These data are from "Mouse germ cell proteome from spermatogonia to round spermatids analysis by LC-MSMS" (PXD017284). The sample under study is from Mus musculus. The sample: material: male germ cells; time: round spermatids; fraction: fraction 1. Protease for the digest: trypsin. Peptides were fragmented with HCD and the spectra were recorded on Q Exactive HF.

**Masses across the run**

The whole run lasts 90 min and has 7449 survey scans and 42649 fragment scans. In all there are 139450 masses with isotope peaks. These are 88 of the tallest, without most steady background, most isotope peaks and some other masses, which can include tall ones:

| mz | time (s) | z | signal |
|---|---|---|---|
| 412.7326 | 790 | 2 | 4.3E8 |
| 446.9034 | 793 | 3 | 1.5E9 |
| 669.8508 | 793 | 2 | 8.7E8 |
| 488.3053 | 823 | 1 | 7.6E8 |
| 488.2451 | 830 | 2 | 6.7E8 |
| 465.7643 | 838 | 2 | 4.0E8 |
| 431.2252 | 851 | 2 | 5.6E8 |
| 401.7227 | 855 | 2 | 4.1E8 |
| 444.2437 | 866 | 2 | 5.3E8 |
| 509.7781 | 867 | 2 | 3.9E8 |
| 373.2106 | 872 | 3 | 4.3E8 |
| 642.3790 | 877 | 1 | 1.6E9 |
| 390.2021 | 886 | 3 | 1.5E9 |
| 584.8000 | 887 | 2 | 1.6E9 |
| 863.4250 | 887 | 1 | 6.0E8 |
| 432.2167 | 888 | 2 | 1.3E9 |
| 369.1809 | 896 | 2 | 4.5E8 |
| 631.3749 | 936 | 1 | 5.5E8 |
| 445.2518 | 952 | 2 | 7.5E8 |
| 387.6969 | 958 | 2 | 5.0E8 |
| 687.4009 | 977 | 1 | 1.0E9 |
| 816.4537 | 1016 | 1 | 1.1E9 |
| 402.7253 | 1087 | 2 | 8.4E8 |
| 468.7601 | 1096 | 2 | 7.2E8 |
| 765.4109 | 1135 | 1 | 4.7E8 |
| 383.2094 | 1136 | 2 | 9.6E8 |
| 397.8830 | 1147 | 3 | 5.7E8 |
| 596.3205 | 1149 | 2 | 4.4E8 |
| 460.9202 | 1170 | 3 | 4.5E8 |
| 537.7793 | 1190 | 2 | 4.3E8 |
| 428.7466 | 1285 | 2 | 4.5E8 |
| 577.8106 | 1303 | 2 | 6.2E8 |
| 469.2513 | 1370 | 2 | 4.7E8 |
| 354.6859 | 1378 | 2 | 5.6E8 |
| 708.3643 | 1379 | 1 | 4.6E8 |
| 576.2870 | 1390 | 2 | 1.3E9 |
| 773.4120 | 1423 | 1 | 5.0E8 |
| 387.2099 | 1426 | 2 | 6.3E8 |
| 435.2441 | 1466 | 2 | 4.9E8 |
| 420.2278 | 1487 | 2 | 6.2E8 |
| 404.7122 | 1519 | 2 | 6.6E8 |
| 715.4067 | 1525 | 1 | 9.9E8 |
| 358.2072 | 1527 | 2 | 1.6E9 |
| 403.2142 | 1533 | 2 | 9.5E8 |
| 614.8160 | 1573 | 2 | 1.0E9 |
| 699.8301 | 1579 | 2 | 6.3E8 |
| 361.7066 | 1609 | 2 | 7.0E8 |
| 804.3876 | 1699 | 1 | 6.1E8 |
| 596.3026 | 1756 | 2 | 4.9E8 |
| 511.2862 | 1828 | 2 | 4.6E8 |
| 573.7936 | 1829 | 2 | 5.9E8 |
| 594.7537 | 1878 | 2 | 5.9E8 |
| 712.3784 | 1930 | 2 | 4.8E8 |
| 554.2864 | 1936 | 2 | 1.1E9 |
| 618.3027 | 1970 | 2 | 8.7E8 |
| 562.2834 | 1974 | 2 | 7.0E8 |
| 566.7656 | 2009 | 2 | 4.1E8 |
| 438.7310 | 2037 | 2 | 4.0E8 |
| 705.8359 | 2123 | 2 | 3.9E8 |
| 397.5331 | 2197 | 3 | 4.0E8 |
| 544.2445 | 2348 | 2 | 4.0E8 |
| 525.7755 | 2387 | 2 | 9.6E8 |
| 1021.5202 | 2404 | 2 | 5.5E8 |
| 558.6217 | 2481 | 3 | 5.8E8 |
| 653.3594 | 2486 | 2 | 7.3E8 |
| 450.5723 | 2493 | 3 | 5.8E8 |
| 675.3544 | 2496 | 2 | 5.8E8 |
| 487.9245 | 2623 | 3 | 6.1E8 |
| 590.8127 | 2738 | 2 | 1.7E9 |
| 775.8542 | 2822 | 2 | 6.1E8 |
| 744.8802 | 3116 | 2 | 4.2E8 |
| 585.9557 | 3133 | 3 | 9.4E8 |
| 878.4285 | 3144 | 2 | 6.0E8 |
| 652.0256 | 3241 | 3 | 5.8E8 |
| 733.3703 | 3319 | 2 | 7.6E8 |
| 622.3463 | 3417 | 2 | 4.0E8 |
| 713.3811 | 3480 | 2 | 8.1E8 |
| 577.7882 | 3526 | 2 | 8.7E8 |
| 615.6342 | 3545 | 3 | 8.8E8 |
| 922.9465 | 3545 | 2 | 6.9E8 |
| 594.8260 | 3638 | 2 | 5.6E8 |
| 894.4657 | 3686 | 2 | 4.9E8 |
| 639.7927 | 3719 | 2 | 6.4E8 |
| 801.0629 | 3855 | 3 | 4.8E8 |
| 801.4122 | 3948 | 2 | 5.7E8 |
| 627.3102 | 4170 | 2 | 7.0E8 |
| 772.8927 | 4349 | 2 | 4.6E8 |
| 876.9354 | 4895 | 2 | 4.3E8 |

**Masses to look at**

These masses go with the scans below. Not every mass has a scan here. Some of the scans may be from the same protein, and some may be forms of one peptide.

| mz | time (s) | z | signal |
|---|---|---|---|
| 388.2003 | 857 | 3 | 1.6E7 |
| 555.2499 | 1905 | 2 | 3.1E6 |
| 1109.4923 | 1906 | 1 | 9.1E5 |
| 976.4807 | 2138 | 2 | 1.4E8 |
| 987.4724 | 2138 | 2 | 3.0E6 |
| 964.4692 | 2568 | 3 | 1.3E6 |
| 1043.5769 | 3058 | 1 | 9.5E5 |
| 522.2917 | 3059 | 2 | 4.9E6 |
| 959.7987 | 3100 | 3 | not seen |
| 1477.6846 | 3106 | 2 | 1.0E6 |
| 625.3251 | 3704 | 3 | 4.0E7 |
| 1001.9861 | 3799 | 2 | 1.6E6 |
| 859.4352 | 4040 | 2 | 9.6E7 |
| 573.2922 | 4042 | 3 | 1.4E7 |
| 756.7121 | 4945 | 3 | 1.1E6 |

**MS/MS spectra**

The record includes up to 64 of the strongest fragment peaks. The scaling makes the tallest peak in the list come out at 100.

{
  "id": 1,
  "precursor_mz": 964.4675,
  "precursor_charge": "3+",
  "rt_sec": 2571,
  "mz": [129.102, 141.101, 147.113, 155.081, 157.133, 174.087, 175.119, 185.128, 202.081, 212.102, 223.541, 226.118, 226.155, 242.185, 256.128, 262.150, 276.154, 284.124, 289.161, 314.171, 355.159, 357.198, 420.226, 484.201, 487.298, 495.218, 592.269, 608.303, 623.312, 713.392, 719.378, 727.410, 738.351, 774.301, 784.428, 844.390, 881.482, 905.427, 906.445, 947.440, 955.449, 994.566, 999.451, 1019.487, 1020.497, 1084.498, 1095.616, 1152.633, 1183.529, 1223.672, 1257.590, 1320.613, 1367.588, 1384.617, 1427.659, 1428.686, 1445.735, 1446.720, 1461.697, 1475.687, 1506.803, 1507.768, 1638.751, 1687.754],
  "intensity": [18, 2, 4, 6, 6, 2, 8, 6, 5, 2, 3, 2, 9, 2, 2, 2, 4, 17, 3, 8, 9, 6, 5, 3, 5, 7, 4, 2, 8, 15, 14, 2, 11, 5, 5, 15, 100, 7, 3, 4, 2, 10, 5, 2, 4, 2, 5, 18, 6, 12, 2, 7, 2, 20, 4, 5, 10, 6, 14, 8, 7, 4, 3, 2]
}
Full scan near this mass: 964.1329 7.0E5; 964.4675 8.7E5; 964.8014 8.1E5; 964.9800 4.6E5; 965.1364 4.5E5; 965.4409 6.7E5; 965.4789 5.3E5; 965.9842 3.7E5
Peak annotations:
175.119: y1
487.298: y5
713.392: y7
357.198: y7^2+
784.428: y8
881.482: y9
994.566: y10
1095.616: y11
1152.633: y12
1223.672: y13
1506.803: y16
202.081: b2
1084.498: b11
1384.617: b14
1320.613: b14-CH4SO
1367.588: b14-NH3
174.087: a2
155.081: int. PG
226.155: int. PK
284.124: int. PGE
355.159: int. PGEA
Shortlist:
- NSPSPKPM[+15.9949]GTAQGDPGEAGTLPAPEAAGIR at M+1 (85%)
From: Actin-like protein 7B (Actl7b, Q9QY83)

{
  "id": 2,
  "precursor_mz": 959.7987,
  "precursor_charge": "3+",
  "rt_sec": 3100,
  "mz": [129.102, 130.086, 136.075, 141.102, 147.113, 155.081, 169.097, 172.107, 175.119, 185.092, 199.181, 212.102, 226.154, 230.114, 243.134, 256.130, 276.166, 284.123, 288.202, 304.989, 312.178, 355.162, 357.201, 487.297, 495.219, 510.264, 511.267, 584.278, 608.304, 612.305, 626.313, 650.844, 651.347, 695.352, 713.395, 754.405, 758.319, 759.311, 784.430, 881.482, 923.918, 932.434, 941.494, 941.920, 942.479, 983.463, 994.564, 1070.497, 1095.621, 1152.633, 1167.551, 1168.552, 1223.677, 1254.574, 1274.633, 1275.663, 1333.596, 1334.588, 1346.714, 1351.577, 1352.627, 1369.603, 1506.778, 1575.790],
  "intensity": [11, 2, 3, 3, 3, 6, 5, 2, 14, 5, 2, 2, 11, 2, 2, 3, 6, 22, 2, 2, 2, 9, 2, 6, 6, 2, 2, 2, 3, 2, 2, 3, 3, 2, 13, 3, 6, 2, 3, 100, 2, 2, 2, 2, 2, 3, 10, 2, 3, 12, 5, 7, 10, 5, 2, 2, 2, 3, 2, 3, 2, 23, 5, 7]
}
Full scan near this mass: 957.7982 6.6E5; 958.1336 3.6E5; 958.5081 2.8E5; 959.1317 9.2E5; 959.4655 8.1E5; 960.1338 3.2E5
Peak annotations:
175.119: y1
288.202: y2
487.297: y5
713.395: y7
357.201: y7^2+
784.430: y8
881.482: y9
994.564: y10
1095.621: y11
1152.633: y12
1223.677: y13
1506.778: y16
612.305: b6
1254.574: b13
1369.603: b14
141.102: int. PA-CO
155.081: int. PG
169.097: int. PA
185.092: int. SP
212.102: int. GTA-H2O
226.154: int. PK
230.114: int. GTA
284.123: int. PGE
355.162: int. PGEA
511.267: int. PKPMG
Shortlist:
- N[+0.9840]SPSPKPMGTAQGDPGEAGTLPAPEAAGIR at M+2 (85%)
- NSPSPKPMGTAQ[+0.9840]GDPGEAGTLPAPEAAGIR at M+2 (5%)
From: Actin-like protein 7B (Actl7b, Q9QY83)

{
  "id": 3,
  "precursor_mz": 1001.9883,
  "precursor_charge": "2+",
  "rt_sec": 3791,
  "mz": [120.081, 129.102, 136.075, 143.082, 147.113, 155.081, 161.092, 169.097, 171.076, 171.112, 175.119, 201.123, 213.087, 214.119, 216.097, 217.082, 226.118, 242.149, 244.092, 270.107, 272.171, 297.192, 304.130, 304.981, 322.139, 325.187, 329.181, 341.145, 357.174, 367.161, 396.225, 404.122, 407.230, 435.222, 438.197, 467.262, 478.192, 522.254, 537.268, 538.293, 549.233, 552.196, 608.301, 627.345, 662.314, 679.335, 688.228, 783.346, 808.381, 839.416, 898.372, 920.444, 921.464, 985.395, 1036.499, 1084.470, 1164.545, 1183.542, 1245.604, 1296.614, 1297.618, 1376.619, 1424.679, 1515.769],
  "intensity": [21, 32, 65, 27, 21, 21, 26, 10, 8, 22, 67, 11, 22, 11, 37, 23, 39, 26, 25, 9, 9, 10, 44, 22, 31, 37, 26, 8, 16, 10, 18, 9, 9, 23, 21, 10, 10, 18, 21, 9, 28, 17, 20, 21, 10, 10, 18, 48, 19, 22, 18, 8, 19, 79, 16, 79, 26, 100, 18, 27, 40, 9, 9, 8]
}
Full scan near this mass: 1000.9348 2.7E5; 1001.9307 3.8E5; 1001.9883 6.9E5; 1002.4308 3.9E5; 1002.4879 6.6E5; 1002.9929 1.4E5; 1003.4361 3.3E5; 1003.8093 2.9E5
Peak annotations:
161.092: y2
627.345: y8
839.416: y10
322.139: b3
435.222: b4
522.254: b5
808.381: b8
921.464: b9
1036.499: b10
1164.545: b11
1376.619: b13
143.082: y2-H2O
214.119: y3-H2O
304.130: b3-H2O
662.314: b7-H2O
407.230: a4
226.118: int. PGA
242.149: int. AVA
270.107: int. DPG
325.187: int. PGAV
341.145: int. DQP
357.174: int. QLD
367.161: int. PDPG
396.225: int. PGAVA
438.197: int. QPDP
467.262: int. PGAVAA
537.268: int. PDPGAV
136.075: imm Y
Shortlist:
- ASYISSAQLDQPDPGAVAAAA (90%)
From: Triokinase/FMN cyclase (Tkfc, Q8VC30)

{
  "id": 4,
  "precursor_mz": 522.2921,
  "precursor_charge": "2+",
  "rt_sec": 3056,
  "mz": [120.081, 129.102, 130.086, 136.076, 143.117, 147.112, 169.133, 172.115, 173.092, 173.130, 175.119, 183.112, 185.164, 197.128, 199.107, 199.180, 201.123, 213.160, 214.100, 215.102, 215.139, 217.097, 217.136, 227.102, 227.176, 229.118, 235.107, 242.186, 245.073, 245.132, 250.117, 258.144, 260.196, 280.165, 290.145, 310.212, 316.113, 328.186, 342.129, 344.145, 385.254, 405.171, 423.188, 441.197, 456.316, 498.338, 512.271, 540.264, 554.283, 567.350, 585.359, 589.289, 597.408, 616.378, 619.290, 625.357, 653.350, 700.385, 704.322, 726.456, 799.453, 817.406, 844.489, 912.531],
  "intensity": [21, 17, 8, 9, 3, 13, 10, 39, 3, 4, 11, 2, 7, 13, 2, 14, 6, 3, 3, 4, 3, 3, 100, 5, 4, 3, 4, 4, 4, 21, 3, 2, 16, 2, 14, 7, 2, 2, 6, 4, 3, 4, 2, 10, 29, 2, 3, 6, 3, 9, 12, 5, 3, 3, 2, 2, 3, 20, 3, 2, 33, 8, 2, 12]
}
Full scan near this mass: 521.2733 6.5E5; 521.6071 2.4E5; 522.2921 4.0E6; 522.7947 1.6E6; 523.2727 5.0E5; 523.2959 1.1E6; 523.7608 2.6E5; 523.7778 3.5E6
Peak annotations:
147.112: y1
260.196: y2
456.316: y4
585.359: y5
700.385: y6
799.453: y7
912.531: y8
245.132: b2
129.102: y1-H2O
130.086: y1-NH3
242.186: y2-H2O
567.350: y5-H2O
217.136: a2
169.133: int. PV-CO
185.164: int. LV-CO
197.128: int. PV
199.107: int. EP-CO
213.160: int. LV
215.102: int. VD
227.102: int. EP
310.212: int. PVL
328.186: int. LVD
342.129: int. DEP
344.145: int. VDE
441.197: int. VDEP
Shortlist:
- MLVDEPVLK (99%)
From: Triokinase/FMN cyclase (Tkfc, Q8VC30)

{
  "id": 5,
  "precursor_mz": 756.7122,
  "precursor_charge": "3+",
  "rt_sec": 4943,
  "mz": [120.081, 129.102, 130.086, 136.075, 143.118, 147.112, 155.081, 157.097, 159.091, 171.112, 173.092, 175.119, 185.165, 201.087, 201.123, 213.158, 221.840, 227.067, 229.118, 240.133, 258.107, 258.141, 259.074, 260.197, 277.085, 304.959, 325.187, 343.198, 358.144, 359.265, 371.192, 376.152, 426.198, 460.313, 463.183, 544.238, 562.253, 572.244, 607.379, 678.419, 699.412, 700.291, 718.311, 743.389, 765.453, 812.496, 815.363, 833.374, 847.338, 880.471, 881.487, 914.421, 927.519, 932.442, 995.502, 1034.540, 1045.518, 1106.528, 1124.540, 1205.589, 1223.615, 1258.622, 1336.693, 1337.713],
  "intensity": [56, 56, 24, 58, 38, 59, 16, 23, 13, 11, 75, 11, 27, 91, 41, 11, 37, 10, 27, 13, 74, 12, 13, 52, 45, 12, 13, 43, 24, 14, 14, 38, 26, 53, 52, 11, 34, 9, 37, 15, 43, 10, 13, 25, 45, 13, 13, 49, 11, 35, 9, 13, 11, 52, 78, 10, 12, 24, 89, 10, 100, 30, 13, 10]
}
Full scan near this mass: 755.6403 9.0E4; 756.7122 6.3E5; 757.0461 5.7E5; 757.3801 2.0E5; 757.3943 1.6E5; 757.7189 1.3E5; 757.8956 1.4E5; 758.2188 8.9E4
Peak annotations:
147.112: y1
260.197: y2
359.265: y3
460.313: y4
607.379: y5
678.419: y6
765.453: y7
880.471: y8
995.502: y9
1124.540: y10
1223.615: y11
1336.693: y12
1034.540: y19^2+
201.087: b2
258.107: b3
371.192: b4
833.374: b8
932.442: b9
1045.518: b10
129.102: y1-H2O
130.086: y1-NH3
1106.528: y10-H2O
1205.589: y11-H2O
815.363: b8-H2O
914.421: b9-H2O
173.092: a2
343.198: a4
143.118: int. GI-CO
171.112: int. GI
185.165: int. VI-CO
201.123: int. IS
213.158: int. VI
229.118: int. VE
259.074: int. EM[+15.9949]-H2O
277.085: int. EM[+15.9949]
358.144: int. VEM[+15.9949]-H2O
376.152: int. VEM[+15.9949]
463.183: int. SVEM[+15.9949]
120.081: imm F
Shortlist:
- AEGISVEM[+15.9949]VIVEDDSAFTVLK (99%)
From: Triokinase/FMN cyclase (Tkfc, Q8VC30)

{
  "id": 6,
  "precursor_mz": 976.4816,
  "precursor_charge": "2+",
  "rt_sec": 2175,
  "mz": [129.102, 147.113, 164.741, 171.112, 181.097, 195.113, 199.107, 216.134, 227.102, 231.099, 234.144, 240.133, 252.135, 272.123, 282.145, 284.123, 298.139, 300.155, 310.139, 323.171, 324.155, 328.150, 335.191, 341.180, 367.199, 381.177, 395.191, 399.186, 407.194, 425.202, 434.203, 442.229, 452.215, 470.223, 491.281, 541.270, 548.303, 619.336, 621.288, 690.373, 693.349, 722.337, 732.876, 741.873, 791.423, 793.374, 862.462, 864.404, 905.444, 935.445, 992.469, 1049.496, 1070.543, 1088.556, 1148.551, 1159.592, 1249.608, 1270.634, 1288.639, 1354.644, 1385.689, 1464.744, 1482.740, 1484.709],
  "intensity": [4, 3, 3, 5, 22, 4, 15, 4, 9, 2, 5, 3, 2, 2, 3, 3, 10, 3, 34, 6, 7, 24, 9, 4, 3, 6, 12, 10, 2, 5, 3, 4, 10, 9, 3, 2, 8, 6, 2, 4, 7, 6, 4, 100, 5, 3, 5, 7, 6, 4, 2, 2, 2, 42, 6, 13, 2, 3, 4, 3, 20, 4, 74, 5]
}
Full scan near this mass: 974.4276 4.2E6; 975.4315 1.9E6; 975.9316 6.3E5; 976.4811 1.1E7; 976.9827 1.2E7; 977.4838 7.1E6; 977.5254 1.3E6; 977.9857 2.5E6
Peak annotations:
147.113: y1
234.144: y2
335.191: y3
491.281: y5
548.303: y6
619.336: y7
690.373: y8
791.423: y9
862.462: y10
1088.556: y12
1159.592: y13
1288.639: y14
1385.689: y15
693.349: y15^2+
1482.740: y16
741.873: y16^2+
905.444: y19^2+
240.133: b3
341.180: b4
470.223: b5
793.374: b8
864.404: b9
129.102: y1-H2O
216.134: y2-H2O
1070.543: y12-H2O
1270.634: y14-H2O
323.171: b4-H2O
452.215: b5-H2O
442.229: a5
171.112: int. PT-CO
181.097: int. PT-H2O
195.113: int. PP
199.107: int. PT
227.102: int. EP
231.099: int. TE
298.139: int. PEA
310.139: int. PTE-H2O
324.155: int. EPP
328.150: int. PTE
395.191: int. PPEA
399.186: int. APTE
425.202: int. PTEP
621.288: int. PPEAPE
Shortlist:
- AAPTEPPEAPEATAAGGVTSK (99%)
From: Triokinase/FMN cyclase (Tkfc, Q8VC30)

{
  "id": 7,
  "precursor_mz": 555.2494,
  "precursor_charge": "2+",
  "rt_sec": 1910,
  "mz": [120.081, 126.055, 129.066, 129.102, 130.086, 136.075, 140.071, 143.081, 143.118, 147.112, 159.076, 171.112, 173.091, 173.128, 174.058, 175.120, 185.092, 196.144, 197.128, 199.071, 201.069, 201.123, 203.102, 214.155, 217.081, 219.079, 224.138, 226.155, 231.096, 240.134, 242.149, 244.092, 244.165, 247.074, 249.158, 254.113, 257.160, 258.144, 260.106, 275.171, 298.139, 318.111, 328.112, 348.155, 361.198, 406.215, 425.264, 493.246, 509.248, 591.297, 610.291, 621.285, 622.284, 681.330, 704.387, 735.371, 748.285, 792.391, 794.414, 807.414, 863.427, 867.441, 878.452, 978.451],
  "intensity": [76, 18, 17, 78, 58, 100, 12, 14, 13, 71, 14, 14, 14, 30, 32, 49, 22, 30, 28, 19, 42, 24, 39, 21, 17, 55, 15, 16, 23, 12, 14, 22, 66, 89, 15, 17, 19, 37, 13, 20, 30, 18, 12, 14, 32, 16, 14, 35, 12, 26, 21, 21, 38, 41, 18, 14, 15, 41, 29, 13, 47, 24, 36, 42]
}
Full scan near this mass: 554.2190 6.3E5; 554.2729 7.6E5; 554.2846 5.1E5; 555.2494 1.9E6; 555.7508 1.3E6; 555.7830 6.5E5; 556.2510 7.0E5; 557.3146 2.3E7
Peak annotations:
147.112: y1
275.171: y2
406.215: y3
493.246: y4
622.284: y5
735.371: y6
792.391: y7
863.427: y8
978.451: y9
247.074: b2
318.111: b3
129.102: y1-H2O
130.086: y1-NH3
257.160: y2-H2O
258.144: y2-NH3
219.079: a2
242.149: int. AGL
244.092: int. DAG
Shortlist:
- MDAGLESMQK (99%)
From: Triokinase/FMN cyclase (Tkfc, Q8VC30)

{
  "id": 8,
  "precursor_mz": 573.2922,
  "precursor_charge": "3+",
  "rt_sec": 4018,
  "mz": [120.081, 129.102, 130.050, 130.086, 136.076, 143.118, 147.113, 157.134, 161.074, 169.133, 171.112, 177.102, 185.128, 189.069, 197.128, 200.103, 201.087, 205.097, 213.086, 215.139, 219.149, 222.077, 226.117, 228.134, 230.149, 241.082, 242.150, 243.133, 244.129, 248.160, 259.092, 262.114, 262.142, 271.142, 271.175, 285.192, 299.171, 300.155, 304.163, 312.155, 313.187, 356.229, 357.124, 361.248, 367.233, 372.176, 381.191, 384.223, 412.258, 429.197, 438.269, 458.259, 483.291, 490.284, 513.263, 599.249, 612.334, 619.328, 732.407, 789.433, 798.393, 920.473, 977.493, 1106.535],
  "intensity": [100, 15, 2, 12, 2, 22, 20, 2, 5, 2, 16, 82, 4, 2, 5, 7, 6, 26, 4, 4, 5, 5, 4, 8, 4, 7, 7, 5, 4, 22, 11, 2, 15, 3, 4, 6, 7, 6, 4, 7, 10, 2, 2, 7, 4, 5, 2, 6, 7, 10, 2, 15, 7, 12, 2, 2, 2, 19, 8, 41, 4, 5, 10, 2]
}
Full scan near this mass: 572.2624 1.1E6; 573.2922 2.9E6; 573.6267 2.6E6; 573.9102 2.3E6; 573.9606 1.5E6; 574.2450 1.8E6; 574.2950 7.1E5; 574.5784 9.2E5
Peak annotations:
147.113: y1
248.160: y2
361.248: y3
490.284: y4
619.328: y5
732.407: y6
789.433: y7
920.473: y8
977.493: y9
1106.535: y10
171.112: b2
228.134: b3
299.171: b4
412.258: b5
483.291: b6
612.334: b7
798.393: b9
129.102: y1-H2O
130.086: y1-NH3
230.149: y2-H2O
143.118: a2
271.175: a4
200.103: int. AGA
242.150: int. GAL
300.155: int. GLE
313.187: int. AGAL
372.176: int. LEE
429.197: int. GLEE
Shortlist:
- VAGALAEEGMGLEEITK (99%)
From: Triokinase/FMN cyclase (Tkfc, Q8VC30)

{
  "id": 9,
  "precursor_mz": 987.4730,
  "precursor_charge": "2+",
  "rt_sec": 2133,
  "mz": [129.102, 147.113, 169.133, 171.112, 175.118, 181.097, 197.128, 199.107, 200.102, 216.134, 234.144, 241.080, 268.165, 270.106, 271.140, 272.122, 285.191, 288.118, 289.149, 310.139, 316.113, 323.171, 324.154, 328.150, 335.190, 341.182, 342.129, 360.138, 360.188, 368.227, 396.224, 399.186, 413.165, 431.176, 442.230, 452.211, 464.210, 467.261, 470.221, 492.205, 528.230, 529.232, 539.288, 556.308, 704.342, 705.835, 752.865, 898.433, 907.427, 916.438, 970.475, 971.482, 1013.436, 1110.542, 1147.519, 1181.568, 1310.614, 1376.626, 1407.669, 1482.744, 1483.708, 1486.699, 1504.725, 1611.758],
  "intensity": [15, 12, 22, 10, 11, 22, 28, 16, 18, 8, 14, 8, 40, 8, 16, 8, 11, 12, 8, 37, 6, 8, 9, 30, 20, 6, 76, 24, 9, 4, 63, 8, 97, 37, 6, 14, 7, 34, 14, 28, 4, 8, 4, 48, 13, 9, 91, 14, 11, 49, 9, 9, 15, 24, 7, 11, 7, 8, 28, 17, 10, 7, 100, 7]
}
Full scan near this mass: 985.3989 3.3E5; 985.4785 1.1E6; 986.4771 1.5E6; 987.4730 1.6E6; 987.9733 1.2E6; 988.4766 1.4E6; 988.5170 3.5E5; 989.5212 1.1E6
Relative to scan 6, the neutral mass is about 21.98 Da heavier. Recurring here: scan 6's b4, b5, y1, y2 and y3. Moved by the same mass, divided by the ion's charge: that scan's y12 to 1110.542, y13 to 1181.568, y14 to 1310.614, y15 to 1407.669, y15^2+ to 704.342.
Peak annotations:
147.113: y1
234.144: y2
335.190: y3
1110.542: y12
1181.568: y13
1310.614: y14
1407.669: y15
704.342: y15^2+
1504.725: y16
752.865: y16^2+
916.438: y19^2+
341.182: b4
470.221: b5
129.102: y1-H2O
216.134: y2-H2O
1486.699: y16-H2O
907.427: y19-H2O^2+
323.171: b4-H2O
452.211: b5-H2O
442.230: a5
200.102: int. AAG
310.139: int. PTE-H2O
324.154: int. EPP
328.150: int. PTE
399.186: int. APTE
492.205: int. PE[+21.9819]ATA
Shortlist:
- AAPTEPPEAPEATAAGGVTSK, carrying a sodium ion in place of a proton (+21.982 Da) at an undetermined site (90%)
From: Triokinase/FMN cyclase (Tkfc, Q8VC30)

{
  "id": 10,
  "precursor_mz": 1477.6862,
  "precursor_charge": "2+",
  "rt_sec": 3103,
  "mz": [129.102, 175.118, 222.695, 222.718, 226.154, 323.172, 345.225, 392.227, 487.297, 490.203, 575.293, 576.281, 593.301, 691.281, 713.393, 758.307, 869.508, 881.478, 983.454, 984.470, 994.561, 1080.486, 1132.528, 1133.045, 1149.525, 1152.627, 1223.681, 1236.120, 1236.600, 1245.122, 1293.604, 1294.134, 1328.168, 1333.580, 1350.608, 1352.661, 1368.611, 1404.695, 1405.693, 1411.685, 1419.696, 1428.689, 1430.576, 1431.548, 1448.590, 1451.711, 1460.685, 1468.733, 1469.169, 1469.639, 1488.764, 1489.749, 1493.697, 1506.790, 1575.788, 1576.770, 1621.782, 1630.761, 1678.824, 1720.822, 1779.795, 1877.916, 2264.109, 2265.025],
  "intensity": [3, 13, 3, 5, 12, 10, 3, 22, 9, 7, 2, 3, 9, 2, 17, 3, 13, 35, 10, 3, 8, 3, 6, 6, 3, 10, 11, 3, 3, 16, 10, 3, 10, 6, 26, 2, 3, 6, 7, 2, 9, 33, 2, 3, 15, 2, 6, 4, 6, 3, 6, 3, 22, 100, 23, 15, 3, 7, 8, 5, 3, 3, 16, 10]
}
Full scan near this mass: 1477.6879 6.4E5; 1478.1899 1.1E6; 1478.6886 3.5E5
Peak annotations:
175.118: y1
345.225: y3
487.297: y5
713.393: y7
881.478: y9
994.561: y10
1152.627: y12
1223.681: y13
1506.790: y16
1678.824: y18
1877.916: y20
2264.109: y24
1245.122: y26^2+
691.281: b6
1333.580: b13
1448.590: b14
1488.764: y16-H2O
1489.749: y16-NH3
1236.120: y26-H2O^2+
1236.600: y26-NH3^2+
1328.168: y28-H3PO4^2+
1411.685: y29-H2O^2+
593.301: b6-H3PO4
1350.608: b14-H3PO4
1430.576: b14-H2O
1431.548: b14-NH3
1428.689: prec-H3PO4^2+
1469.169: prec-NH3^2+
226.154: int. PK
490.203: int. PS[+79.9663]PK
Shortlist:
- NSPS[+79.9663]PKPMGTAQGDPGEAGTLPAPEAAGIR (75%)
- NS[+79.9663]PSPKPMGTAQGDPGEAGTLPAPEAAGIR (20%)
The site of the modification is ambiguous.
From: Actin-like protein 7B (Actl7b, Q9QY83)

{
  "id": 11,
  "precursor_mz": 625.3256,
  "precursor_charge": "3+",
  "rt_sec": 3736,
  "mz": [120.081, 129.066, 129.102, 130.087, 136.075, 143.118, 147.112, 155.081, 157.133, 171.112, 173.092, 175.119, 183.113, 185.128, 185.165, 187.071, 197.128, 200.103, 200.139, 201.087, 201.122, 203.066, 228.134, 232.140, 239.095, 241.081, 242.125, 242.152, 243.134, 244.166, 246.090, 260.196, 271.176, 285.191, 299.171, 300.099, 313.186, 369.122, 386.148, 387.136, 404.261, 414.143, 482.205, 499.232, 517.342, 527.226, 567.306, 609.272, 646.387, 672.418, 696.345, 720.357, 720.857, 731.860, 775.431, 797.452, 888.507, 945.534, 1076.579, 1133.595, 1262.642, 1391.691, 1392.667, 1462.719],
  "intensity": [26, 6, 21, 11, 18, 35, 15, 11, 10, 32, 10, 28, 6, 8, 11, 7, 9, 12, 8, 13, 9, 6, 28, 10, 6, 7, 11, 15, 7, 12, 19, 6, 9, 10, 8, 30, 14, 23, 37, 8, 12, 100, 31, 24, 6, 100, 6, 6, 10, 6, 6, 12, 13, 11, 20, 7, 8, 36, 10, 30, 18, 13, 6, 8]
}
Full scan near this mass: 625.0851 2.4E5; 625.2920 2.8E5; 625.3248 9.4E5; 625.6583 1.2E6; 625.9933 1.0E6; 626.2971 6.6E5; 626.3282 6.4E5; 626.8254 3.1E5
Compared with scan 8, this peptide measures about 156.10 Da heavier. Shared peaks include scan 8's b2, b3 and b4. Moved by the same mass: that scan's y2 to 404.261 (y3 here), y3 to 517.342 (y4 here), y4 to 646.387 (y5 here), y5 to 775.431 (y6 here), y6 to 888.507 (y7 here).
Peak annotations:
175.119: y1
404.261: y3
517.342: y4
646.387: y5
775.431: y6
888.507: y7
945.534: y8
1076.579: y9
1133.595: y10
567.306: y10^2+
1262.642: y11
1391.691: y12
696.345: y12^2+
1462.719: y13
731.860: y13^2+
171.112: b2
228.134: b3
299.171: b4
143.118: a2
200.139: a3
271.176: a4
200.103: int. AGA
242.152: int. GAL
246.090: int. GMG
313.186: int. AGAL
Shortlist:
- VAGALAEEGMGLEEITKR (99%)
From: Triokinase/FMN cyclase (Tkfc, Q8VC30)

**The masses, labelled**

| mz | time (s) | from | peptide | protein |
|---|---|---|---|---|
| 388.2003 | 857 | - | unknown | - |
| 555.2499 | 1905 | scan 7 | MDAGLESMQK | Tkfc |
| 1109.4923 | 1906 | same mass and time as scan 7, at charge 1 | MDAGLESMQK | Tkfc |
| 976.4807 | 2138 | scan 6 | AAPTEPPEAPEATAAGGVTSK | Tkfc |
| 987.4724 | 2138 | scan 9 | AAPTEPPEAPEATAAGGVTSK with a sodium ion in place of a proton (+21.982 Da); the site is not settled | Tkfc |
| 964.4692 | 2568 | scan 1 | NSPSPKPM[+15.9949]GTAQGDPGEAGTLPAPEAAGIR at M+1 | Actl7b |
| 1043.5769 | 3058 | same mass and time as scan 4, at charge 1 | MLVDEPVLK | Tkfc |
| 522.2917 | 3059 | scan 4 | MLVDEPVLK | Tkfc |
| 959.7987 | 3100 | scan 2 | N[+0.9840]SPSPKPMGTAQGDPGEAGTLPAPEAAGIR at M+2 | Actl7b |
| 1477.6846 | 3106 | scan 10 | NSPS[+79.9663]PKPMGTAQGDPGEAGTLPAPEAAGIR (site uncertain) | Actl7b |
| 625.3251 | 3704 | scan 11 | VAGALAEEGMGLEEITKR | Tkfc |
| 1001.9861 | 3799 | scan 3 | ASYISSAQLDQPDPGAVAAAA | Tkfc |
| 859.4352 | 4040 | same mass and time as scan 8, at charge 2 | VAGALAEEGMGLEEITK | Tkfc |
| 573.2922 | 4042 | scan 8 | VAGALAEEGMGLEEITK | Tkfc |
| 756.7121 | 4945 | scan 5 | AEGISVEM[+15.9949]VIVEDDSAFTVLK | Tkfc |

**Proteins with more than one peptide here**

- Scans 3, 4, 5, 6, 7, 8, 9 and 11: 7 peptides of Triokinase/FMN cyclase (Tkfc, Q8VC30). These scans cover residues 127-147, 163-180, 317-325, 352-372, 475-484 and 544-564 of its 578 residues.